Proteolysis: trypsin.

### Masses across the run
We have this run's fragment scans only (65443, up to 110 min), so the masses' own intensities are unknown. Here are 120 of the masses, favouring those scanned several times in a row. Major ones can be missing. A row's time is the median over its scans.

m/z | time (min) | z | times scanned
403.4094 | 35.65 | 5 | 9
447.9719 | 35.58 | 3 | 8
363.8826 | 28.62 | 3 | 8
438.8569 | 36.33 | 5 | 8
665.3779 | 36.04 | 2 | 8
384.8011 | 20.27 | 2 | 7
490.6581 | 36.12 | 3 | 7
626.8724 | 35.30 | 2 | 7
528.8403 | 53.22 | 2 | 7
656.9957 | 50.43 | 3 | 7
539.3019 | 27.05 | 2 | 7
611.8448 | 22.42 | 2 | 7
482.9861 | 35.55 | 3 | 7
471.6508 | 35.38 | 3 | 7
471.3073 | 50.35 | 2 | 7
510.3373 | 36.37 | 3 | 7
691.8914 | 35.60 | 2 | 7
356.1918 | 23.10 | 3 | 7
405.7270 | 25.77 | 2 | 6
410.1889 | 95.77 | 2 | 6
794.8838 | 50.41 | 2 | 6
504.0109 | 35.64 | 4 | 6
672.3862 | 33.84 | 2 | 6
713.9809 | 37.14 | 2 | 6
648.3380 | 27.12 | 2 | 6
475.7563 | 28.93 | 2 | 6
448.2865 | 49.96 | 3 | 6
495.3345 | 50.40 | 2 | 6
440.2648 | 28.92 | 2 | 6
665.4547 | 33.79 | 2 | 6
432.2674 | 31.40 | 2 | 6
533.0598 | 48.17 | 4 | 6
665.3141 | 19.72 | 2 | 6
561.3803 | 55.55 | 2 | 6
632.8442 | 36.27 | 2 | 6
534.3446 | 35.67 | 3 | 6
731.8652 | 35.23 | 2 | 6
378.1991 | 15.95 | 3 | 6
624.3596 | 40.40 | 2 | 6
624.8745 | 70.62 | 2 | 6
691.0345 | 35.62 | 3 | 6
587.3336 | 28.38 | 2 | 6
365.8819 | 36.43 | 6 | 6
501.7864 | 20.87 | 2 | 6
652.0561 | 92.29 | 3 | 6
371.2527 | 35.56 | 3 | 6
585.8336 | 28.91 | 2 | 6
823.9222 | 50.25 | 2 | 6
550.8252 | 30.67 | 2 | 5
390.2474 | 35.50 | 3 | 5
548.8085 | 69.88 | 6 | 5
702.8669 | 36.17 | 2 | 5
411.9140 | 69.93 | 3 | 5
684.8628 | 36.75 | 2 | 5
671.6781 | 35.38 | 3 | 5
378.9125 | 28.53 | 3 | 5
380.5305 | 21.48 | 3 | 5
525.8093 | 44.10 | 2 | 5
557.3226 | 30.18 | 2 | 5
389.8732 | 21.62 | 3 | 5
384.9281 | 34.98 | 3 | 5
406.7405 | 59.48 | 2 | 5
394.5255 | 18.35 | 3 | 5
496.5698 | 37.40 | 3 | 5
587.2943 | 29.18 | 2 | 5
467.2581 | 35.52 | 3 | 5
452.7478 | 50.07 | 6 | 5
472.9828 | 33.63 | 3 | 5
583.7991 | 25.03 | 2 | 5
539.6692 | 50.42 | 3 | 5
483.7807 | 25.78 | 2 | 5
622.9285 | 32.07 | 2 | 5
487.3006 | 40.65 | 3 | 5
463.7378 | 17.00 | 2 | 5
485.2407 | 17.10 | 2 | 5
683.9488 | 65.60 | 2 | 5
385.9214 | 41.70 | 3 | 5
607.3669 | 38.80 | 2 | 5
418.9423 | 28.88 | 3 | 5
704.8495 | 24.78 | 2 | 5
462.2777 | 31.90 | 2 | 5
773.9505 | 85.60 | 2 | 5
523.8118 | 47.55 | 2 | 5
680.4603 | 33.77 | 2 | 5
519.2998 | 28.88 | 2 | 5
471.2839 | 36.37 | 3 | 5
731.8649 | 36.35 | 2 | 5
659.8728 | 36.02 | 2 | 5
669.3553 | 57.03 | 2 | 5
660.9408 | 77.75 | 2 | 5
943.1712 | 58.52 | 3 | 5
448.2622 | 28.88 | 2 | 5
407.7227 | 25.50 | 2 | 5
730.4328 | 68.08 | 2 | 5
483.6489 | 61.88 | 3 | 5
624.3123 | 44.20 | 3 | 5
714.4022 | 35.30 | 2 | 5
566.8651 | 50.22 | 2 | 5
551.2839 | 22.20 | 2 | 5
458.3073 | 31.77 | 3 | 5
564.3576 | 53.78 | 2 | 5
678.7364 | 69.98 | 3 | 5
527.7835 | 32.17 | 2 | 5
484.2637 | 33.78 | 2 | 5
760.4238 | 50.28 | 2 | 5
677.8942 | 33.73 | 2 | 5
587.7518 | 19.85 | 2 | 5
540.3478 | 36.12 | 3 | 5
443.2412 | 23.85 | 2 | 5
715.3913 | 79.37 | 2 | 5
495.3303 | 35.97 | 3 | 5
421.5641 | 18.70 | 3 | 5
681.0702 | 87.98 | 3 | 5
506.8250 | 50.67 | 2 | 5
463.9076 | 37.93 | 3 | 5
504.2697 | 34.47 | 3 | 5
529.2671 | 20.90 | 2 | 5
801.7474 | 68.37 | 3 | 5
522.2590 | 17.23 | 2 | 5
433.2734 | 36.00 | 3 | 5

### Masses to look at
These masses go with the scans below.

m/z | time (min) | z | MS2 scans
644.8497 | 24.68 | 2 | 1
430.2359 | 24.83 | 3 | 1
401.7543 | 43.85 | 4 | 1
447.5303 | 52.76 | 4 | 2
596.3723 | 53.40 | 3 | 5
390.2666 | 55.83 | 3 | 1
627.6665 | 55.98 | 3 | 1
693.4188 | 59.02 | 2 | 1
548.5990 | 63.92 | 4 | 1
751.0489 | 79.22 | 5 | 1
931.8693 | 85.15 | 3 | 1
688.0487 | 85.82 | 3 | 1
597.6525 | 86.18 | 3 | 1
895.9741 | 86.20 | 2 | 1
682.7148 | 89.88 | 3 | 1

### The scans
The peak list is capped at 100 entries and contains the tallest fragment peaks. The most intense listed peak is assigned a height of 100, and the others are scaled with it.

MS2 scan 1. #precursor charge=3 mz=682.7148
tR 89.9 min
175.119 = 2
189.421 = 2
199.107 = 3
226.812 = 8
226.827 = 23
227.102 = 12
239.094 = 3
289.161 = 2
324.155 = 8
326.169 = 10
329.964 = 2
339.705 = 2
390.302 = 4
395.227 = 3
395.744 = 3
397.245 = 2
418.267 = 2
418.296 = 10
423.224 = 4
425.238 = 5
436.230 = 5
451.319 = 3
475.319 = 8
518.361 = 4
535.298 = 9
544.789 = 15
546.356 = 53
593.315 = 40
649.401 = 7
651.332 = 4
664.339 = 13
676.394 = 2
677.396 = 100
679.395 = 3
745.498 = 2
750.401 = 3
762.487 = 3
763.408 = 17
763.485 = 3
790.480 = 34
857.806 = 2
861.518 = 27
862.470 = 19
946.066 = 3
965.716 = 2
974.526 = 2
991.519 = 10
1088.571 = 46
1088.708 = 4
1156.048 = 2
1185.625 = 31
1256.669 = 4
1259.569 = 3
Labelled peaks: y1 (175.119), y2 (289.161), y3 (436.230), y4 (535.298), y5 (664.339), y6 (763.408), y7 (862.470), y8 (991.519), y9 (1088.571), y9++ (544.789), y10 (1185.625), y10++ (593.315), y11 (1256.669), b1 (418.296), b2 (475.319), b3 (546.356), b4 (677.396), b5 (790.480), b6 (861.518), a1 (390.302), a3 (518.361), a4 (649.401), a5 (762.487), int(PE-CO) (199.107), int(PE) (227.102), int(PPE) (324.155), int(PEV) (326.169), int(PPEV) (423.224), int(PEVV) (425.238), int(PPEVVE) (651.332)
Top hit: (tmtpro)-LGAMIAPPEVVEVFNR, 0.99

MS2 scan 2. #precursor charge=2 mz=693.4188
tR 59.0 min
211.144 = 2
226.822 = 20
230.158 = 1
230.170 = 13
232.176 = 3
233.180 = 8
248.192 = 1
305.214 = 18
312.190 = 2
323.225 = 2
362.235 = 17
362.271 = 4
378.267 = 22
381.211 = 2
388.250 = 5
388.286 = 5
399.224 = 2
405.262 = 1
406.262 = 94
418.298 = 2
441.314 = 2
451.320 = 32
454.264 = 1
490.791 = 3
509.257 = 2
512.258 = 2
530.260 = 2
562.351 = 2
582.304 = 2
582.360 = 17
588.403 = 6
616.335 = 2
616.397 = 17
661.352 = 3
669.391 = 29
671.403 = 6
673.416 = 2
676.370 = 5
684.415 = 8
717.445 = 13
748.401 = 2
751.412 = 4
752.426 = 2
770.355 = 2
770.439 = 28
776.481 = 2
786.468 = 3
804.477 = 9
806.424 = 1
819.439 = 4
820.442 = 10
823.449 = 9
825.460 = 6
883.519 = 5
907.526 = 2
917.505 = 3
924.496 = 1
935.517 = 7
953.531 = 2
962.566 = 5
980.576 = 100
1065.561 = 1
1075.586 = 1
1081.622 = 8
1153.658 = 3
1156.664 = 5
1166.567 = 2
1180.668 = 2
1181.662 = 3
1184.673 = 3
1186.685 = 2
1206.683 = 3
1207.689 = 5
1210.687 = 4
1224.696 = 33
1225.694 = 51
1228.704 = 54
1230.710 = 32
Labelled peaks: y1 (451.320), y2 (582.360), y3 (669.391), y4 (770.439), y5 (883.519), y6 (980.576), y6++ (490.791), b1 (406.262), b3 (616.397), b4 (717.445), b5 (804.477), b6 (935.517), y4-H2O (752.426), y6-H2O (962.566), b5-H2O (786.468), b6-H2O (917.505), a1 (378.267), a3 (588.403), a5 (776.481), a6 (907.526), precursor-H2O++ (684.415), int(PL) (211.144), int(PLT) (312.190), int(PLTS) (399.224), int(PLTSM) (530.260), intact tag (305.214)
Top hit: (tmtpro)-TPLTSMK(tmtpro), 0.99

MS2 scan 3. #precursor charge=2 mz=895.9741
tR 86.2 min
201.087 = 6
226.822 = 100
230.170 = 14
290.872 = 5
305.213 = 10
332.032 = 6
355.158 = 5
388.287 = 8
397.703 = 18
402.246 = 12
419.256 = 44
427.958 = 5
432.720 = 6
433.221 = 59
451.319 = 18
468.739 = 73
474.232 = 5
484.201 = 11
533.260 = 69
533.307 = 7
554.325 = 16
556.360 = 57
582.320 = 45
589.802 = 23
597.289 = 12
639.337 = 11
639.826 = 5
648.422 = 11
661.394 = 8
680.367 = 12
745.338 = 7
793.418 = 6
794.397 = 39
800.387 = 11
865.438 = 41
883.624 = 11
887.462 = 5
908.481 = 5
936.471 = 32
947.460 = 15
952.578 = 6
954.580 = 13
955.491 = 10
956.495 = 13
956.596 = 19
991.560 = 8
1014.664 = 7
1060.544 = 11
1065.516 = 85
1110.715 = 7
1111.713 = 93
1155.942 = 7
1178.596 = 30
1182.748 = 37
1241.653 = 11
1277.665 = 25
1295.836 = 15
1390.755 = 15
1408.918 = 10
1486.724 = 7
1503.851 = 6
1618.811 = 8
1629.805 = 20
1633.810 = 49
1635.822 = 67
Labelled peaks: y3 (402.246), y8 (991.560), y10 (1241.653), b1 (419.256), b4 (800.387), b5 (947.460), b6 (1060.544), precursor-NH3++ (887.462), intact tag (305.213)
Top hit: (tmtpro)-NMSYFLISELNR, 0.60; (tmtpro)-NMSYFLLSELNR, 0.30
Probable co-eluting peptide: (tmtpro)-NYPDAAELVLLAPMK(tmtpro)K(tmtpro), 3+, precursor 895.87. Ions: y1 (451.319), b2 (582.320), b4 (794.397), b5 (865.438), y2 (883.624), b6 (936.471), y3 (1014.664), b7 (1065.516), y4 (1111.713), b8 (1178.596), y5 (1182.748), b9 (1277.665), y6 (1295.836), b10 (1390.755), y7 (1408.918)

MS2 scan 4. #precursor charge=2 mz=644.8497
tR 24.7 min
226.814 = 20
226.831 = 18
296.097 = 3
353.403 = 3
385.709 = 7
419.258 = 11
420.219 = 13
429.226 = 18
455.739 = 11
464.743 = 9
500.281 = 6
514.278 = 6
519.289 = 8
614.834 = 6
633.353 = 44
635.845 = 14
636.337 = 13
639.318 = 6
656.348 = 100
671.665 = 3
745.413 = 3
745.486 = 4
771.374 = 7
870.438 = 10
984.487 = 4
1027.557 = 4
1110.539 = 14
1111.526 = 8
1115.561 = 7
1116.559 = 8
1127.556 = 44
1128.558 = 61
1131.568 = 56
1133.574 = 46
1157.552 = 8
Labelled peaks: y5 (519.289), y6 (656.348), y7 (771.374), y8 (870.438), b1 (419.258), b3 (633.353), b4++ (385.709), b5++ (429.226), b6++ (464.743), b7 (1027.557), b7++ (514.278), y6-NH3 (639.318), b5-H2O++ (420.219), b6-H2O++ (455.739), precursor-H2O++ (635.845), precursor-NH3++ (636.337)
Top hit: (tmtpro)-NVDHSAVSR, 0.99

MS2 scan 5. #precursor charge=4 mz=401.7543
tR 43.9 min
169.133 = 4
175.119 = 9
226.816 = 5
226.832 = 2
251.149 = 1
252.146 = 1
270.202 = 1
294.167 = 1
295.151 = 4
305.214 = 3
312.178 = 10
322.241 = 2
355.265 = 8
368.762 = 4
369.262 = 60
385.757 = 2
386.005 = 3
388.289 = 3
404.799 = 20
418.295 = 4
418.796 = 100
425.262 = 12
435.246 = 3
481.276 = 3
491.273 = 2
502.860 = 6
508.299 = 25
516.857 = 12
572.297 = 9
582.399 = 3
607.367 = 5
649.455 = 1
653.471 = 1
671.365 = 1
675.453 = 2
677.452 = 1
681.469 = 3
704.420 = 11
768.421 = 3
Labelled peaks: y1 (175.119), y2 (312.178), y3 (425.262), y4 (572.297), y5 (671.365), y6 (768.421), b1++ (369.262), b2++ (418.796), b4++ (516.857), y2-H2O (294.167), y2-NH3 (295.151), y4-CH4SO (508.299), y5-CH4SO (607.367), y6-CH4SO (704.420), precursor-CH4SO++++ (385.757), int(IH) (251.149), intact tag (305.214), precursor-CH4SO++++ isotope (386.005)
Top hit: (tmtpro)-K(tmtpro)VPVM(ox)IHR, 0.99

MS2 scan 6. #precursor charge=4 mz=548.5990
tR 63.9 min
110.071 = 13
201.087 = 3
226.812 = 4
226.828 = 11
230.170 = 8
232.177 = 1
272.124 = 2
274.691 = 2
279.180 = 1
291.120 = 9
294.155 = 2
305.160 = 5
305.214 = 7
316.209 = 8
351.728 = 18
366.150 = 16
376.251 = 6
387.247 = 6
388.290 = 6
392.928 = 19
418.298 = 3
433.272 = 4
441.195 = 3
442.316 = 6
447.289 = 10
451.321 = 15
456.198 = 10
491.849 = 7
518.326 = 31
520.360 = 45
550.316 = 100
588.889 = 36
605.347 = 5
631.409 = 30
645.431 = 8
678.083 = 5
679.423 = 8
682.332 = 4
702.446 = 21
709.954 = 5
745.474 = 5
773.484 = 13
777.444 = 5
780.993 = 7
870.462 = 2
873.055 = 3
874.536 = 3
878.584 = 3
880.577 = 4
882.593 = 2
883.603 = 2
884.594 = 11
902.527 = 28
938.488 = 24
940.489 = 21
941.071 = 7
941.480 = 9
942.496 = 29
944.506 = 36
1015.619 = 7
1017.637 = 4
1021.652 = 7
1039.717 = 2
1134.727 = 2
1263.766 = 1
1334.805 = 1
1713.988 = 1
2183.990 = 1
Labelled peaks: y1 (451.321), y2++ (442.316), y3++ (491.849), y4 (1039.717), y4++ (520.360), y5++ (588.889), y5+++ (392.928), y6++ (645.431), y7++ (709.954), y8++ (745.474), y9++ (780.993), y11++ (873.055), b1 (376.251), b2 (447.289), b3 (518.326), b4 (631.409), b5 (702.446), b6 (773.484), b7 (902.527), b8 (1015.619), b10++ (605.347), a7 (874.536), int(AE) (201.087), int(AAE) (272.124), int(HGV) (294.155), immonium H (110.071), intact tag (305.214)
Top hit: (tmtpro)-AAALAAEIHGVK(tmtpro)K(tmtpro), 0.99

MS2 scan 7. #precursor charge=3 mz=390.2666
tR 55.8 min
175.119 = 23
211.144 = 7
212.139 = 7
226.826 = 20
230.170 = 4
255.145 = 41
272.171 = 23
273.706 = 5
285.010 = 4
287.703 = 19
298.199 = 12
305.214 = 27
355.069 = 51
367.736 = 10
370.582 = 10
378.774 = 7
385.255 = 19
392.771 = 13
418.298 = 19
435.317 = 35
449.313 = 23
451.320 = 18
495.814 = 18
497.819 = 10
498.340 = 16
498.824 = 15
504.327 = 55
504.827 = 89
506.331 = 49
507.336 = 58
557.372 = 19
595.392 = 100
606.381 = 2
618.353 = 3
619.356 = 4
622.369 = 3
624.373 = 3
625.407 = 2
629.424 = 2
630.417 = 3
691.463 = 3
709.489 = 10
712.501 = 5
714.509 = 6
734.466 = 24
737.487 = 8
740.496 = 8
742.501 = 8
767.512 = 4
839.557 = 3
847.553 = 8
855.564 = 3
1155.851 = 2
Labelled peaks: y1 (175.119), y2 (272.171), y3 (385.255), y4 (498.340), y5 (595.392), y5++ (298.199), b1 (418.298), b2++ (287.703), b4++ (392.771), b5++ (449.313), y2-NH3 (255.145), y6-NH3 (734.466), y6-NH3++ (367.736), b2-NH3 (557.372), b4-NH3 (767.512), intact tag (305.214)
Top hit: (tmtpro)-IRPLLPR, 0.95

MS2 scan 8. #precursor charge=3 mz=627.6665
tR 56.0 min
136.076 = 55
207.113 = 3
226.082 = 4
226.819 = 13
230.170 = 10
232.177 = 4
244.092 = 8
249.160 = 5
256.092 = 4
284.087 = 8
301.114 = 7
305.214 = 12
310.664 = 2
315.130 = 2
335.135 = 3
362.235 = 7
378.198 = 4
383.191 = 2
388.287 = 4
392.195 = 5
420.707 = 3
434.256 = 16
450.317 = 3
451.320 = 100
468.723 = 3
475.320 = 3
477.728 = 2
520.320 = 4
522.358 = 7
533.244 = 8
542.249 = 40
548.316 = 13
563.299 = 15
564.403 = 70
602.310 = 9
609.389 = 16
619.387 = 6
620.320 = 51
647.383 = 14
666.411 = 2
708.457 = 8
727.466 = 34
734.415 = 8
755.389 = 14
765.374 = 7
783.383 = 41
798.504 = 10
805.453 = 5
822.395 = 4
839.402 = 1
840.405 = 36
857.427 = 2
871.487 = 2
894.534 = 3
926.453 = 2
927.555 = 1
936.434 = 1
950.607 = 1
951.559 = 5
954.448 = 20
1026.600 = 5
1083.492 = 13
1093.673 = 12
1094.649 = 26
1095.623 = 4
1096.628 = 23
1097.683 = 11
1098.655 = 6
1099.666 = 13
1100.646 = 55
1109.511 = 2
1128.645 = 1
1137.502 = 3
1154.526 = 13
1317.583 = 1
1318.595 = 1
Labelled peaks: y1 (451.320), y2 (564.403), y3 (727.466), y4 (798.504), b1 (434.256), b2 (563.299), b3 (620.320), b4 (783.383), b5 (840.405), b6 (954.448), b7 (1083.492), b8 (1154.526), b9 (1317.583), b3-H2O (602.310), b4-H2O (765.374), b5-H2O (822.395), b6-H2O (936.434), b8-NH3 (1137.502), a4 (755.389), a6 (926.453), int(NE-H2O) (226.082), int(NE) (244.092), int(GNE) (301.114), int(NEA) (315.130), int(YGN) (335.135), immonium Y (136.076), intact tag (305.214), b9 isotope (1318.595)
Top hit: (tmtpro)-EEGYGNEAYLK(tmtpro), 0.99

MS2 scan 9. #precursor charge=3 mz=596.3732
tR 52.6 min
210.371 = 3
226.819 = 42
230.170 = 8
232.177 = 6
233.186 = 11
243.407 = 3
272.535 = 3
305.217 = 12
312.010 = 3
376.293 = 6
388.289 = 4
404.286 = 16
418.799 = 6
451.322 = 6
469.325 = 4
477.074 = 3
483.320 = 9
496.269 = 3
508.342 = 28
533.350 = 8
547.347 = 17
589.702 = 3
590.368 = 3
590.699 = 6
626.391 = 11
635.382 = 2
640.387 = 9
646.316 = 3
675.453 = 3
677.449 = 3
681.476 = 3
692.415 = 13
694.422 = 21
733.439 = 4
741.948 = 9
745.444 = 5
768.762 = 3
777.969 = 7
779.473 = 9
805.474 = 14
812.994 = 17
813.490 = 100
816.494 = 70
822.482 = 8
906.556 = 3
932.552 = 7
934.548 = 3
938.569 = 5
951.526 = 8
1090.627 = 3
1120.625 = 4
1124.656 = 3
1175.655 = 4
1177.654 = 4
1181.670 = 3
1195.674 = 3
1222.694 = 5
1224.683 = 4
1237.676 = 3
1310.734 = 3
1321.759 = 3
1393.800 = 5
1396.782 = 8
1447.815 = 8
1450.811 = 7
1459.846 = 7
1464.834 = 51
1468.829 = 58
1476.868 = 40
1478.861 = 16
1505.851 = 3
Labelled peaks: y1 (451.322), y2 (508.342), y3 (694.422), y4 (822.482), y5 (951.526), y6++ (692.415), b1 (404.286), b2++ (418.799), b3++ (483.320), b4++ (547.347), b5++ (640.387), a1 (376.293), precursor-H2O+++ (590.368), precursor-NH3+++ (590.699), intact tag (305.217)
Top hit: (tmtpro)-VK(tmtpro)EQWGK(tmtpro), 0.99

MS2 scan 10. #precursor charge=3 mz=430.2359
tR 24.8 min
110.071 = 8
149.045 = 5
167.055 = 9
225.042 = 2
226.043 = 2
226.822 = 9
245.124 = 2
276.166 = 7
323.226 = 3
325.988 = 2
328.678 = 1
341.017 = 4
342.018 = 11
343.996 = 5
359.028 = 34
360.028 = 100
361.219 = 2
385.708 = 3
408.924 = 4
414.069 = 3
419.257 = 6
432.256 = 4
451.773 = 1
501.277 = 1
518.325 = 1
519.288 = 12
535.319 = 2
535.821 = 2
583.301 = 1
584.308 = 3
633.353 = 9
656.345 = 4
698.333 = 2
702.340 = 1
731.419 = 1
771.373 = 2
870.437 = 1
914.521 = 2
Same neutral mass as scan 4, at another charge and at about the same time. Shared peaks include scan 4's b1, b3, b4++, y5, y6, y7 and y8.
Labelled peaks: y3 (361.219), y4 (432.256), y5 (519.288), y6 (656.345), y6++ (328.678), y7 (771.373), y8 (870.437), b1 (419.257), b2 (518.325), b3 (633.353), b4++ (385.708), y2-NH3 (245.124), y5-H2O (501.277), immonium H (110.071)
Top hit: (tmtpro)-NVDHSAVSR, 0.99

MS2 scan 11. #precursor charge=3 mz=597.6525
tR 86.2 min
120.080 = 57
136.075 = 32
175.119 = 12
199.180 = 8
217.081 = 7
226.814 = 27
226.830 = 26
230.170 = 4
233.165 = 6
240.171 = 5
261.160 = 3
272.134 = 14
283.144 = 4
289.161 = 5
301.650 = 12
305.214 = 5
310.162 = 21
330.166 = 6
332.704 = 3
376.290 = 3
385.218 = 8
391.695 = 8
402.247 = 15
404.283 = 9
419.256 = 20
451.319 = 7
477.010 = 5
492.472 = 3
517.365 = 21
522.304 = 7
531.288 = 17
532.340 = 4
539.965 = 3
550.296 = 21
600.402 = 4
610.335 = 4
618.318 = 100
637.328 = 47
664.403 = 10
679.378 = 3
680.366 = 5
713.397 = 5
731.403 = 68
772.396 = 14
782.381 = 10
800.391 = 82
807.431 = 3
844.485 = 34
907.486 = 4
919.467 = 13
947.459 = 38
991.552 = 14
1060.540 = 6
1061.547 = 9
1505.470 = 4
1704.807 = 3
Labelled peaks: y1 (175.119), y2 (289.161), y3 (402.247), y4 (531.288), y5 (618.318), y6 (731.403), y7 (844.485), y8 (991.552), b1 (419.256), b2 (550.296), b3 (637.328), b4 (800.391), b5 (947.459), b6 (1060.540), y2-NH3 (272.134), y3-NH3 (385.218), y6-H2O (713.397), b4-H2O (782.381), a2 (522.304), a4 (772.396), a5 (919.467), int(SE) (217.081), int(FL-CO) (233.165), int(FL) (261.160), int(ISE) (330.166), immonium F (120.080), immonium Y (136.075), intact tag (305.214)
Top hit: (tmtpro)-NMSYFLISELNR, 0.65; (tmtpro)-NMSYFLLSELNR, 0.35

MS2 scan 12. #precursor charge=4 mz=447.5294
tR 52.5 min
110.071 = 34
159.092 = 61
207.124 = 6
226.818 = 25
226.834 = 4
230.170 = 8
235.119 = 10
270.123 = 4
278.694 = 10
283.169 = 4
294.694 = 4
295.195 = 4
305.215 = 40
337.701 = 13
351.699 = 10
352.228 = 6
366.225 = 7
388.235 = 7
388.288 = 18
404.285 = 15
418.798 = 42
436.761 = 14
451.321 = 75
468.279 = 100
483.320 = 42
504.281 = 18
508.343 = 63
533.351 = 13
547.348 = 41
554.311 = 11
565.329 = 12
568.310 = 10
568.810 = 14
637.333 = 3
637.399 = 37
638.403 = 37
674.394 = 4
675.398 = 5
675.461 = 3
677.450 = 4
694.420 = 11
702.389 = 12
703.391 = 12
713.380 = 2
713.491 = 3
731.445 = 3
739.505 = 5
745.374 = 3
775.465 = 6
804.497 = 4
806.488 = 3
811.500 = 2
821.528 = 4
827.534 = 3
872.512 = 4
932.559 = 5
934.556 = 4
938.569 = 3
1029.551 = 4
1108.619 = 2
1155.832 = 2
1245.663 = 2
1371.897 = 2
The same neutral mass as scan 9, at another charge and at about the same time. Recurring here: scan 9's b1, b2++, b3++, b4++, y1, y2 and y3.
Labelled peaks: y1 (451.321), y2 (508.343), y3 (694.420), b1 (404.285), b2++ (418.798), b3++ (483.320), b4++ (547.348), immonium W (159.092), intact tag (305.215)
Top hit: (tmtpro)-VK(tmtpro)EQWGK(tmtpro), 0.99

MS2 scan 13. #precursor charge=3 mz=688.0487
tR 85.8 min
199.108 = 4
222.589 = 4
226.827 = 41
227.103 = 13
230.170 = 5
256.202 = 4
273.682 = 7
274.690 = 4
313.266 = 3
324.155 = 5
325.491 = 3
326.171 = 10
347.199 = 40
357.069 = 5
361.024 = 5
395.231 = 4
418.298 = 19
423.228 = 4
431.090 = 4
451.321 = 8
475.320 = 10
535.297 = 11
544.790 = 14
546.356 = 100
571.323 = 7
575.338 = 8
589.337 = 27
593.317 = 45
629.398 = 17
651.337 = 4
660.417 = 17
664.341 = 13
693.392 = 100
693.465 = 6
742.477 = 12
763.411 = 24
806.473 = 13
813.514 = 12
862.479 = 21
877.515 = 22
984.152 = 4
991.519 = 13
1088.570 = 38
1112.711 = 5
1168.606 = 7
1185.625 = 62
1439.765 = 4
Relative to scan 1, this peptide measures about 16.00 Da heavier. Recurring here: scan 1's y5, y6, y7, y8, y9, y9++, y10 and y10++. Moved by the same mass: that scan's b4 to 693.392, b5 to 806.473, b6 to 877.515.
Labelled peaks: y4 (535.297), y5 (664.341), y6 (763.411), y7 (862.479), y8 (991.519), y9 (1088.570), y9++ (544.790), y10 (1185.625), y10++ (593.317), b1 (418.298), b2 (475.320), b3 (546.356), b4 (693.392), b5 (806.473), b6 (877.515), y7-NH3++ (423.228), y10-NH3 (1168.606), b4-CH4SO (629.398), b5-CH4SO (742.477), b6-CH4SO (813.514), int(PE-CO) (199.108), int(PE) (227.103), int(PPE) (324.155), int(PEV) (326.171), int(PPEVVE) (651.337)
Top hit: (tmtpro)-LGAM(ox)IAPPEVVEVFNR, 0.99

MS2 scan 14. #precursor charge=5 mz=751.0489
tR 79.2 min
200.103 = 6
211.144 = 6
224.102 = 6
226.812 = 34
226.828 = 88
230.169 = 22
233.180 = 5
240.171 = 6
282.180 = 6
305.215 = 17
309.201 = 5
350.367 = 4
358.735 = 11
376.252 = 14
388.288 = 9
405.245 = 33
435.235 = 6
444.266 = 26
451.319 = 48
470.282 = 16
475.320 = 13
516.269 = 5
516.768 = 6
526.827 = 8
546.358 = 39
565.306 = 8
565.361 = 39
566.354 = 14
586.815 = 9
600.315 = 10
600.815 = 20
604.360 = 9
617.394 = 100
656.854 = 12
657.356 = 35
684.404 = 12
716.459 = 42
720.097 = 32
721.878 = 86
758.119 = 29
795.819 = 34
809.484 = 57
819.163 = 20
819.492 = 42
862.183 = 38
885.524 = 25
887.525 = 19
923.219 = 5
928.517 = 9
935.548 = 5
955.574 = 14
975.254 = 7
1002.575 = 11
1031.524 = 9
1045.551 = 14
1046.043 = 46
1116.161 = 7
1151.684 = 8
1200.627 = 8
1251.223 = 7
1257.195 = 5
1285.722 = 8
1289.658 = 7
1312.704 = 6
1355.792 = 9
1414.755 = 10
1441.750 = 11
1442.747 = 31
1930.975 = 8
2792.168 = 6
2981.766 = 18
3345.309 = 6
Labelled peaks: y1 (451.319), y6 (935.548), y12+++ (720.097), y15+++ (819.163), y17+++ (885.524), y18+++ (923.219), y19+++ (955.574), b1 (376.252), b2 (475.320), b3 (546.358), b4 (617.394), b5 (716.459), b7 (887.525), b10-NH3 (1151.684), int(PIA) (282.180), intact tag (305.215), y15+++ isotope (819.492)
Top hit: (tmtpro)-AVAAVNGPIAQALIGK(tmtpro)DAK(tmtpro)DQAGIDK(tmtpro), 0.50; (tmtpro)-AVAAVNGPIAQAILGK(tmtpro)DAK(tmtpro)DQAGIDK(tmtpro), 0.50
Probable co-eluting peptide: (tmtpro)-MREFYPALEPFNK(tmtpro), 3+, precursor 750.74. Ions: y2 (565.361), y4 (809.484), b5 (1031.524), b8 (1312.704), b9 (1441.750)

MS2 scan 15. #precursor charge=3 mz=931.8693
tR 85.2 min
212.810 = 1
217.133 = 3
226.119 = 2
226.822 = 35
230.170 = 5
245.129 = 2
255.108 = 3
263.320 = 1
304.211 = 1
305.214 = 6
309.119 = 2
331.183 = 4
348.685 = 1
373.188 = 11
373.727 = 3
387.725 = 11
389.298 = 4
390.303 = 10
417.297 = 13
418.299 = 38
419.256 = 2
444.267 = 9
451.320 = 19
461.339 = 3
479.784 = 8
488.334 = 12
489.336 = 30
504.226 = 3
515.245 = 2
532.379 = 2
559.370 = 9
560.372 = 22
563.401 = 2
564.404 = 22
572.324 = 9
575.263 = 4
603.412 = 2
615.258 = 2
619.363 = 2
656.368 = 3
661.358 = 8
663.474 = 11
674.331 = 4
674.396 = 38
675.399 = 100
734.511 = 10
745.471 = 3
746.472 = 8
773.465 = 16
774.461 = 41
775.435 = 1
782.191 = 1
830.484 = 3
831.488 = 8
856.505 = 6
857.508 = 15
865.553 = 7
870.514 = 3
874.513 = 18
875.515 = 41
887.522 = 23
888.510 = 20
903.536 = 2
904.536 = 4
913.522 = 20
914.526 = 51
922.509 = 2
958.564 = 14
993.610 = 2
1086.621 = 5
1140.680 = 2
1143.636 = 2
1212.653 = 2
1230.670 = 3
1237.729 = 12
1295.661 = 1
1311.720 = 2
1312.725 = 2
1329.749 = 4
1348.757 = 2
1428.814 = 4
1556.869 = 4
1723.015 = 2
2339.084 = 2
Labelled peaks: y1 (451.320), y2 (564.404), y3 (663.474), y4 (734.511), y5 (865.553), y6 (993.610), y7 (1140.680), y8 (1237.729), y8++ (619.363), b1 (419.256), b3 (661.358), b5 (887.522), b6 (958.564), b7 (1086.621), b8 (1143.636), b9 (1230.670), b10 (1329.749), b11 (1428.814), b12 (1556.869), y9-NH3 (1348.757), b9-H2O (1212.653), b10-H2O (1311.720), b10-NH3 (1312.725), intact tag (305.214)
Top hit: (tmtpro)-NQNIIAQGSVVQPFQMAVIK(tmtpro), 0.99

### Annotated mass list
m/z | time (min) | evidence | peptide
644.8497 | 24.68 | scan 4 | (tmtpro)-NVDHSAVSR
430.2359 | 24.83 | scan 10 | (tmtpro)-NVDHSAVSR
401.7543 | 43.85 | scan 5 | (tmtpro)-K(tmtpro)VPVM(ox)IHR
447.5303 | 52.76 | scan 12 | (tmtpro)-VK(tmtpro)EQWGK(tmtpro)
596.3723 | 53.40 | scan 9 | (tmtpro)-VK(tmtpro)EQWGK(tmtpro)
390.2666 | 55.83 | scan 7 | (tmtpro)-IRPLLPR
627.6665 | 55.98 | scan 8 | (tmtpro)-EEGYGNEAYLK(tmtpro)
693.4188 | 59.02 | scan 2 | (tmtpro)-TPLTSMK(tmtpro)
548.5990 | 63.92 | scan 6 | (tmtpro)-AAALAAEIHGVK(tmtpro)K(tmtpro)
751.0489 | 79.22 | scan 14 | (tmtpro)-AVAAVNGPIAQALIGK(tmtpro)DAK(tmtpro)DQAGIDK(tmtpro) (I or L uncertain)
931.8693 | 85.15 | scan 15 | (tmtpro)-NQNIIAQGSVVQPFQMAVIK(tmtpro)
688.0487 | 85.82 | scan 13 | (tmtpro)-LGAM(ox)IAPPEVVEVFNR
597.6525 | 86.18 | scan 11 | (tmtpro)-NMSYFLISELNR (I or L uncertain)
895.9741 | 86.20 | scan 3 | (tmtpro)-NMSYFLISELNR (I or L uncertain)
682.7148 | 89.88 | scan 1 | (tmtpro)-LGAMIAPPEVVEVFNR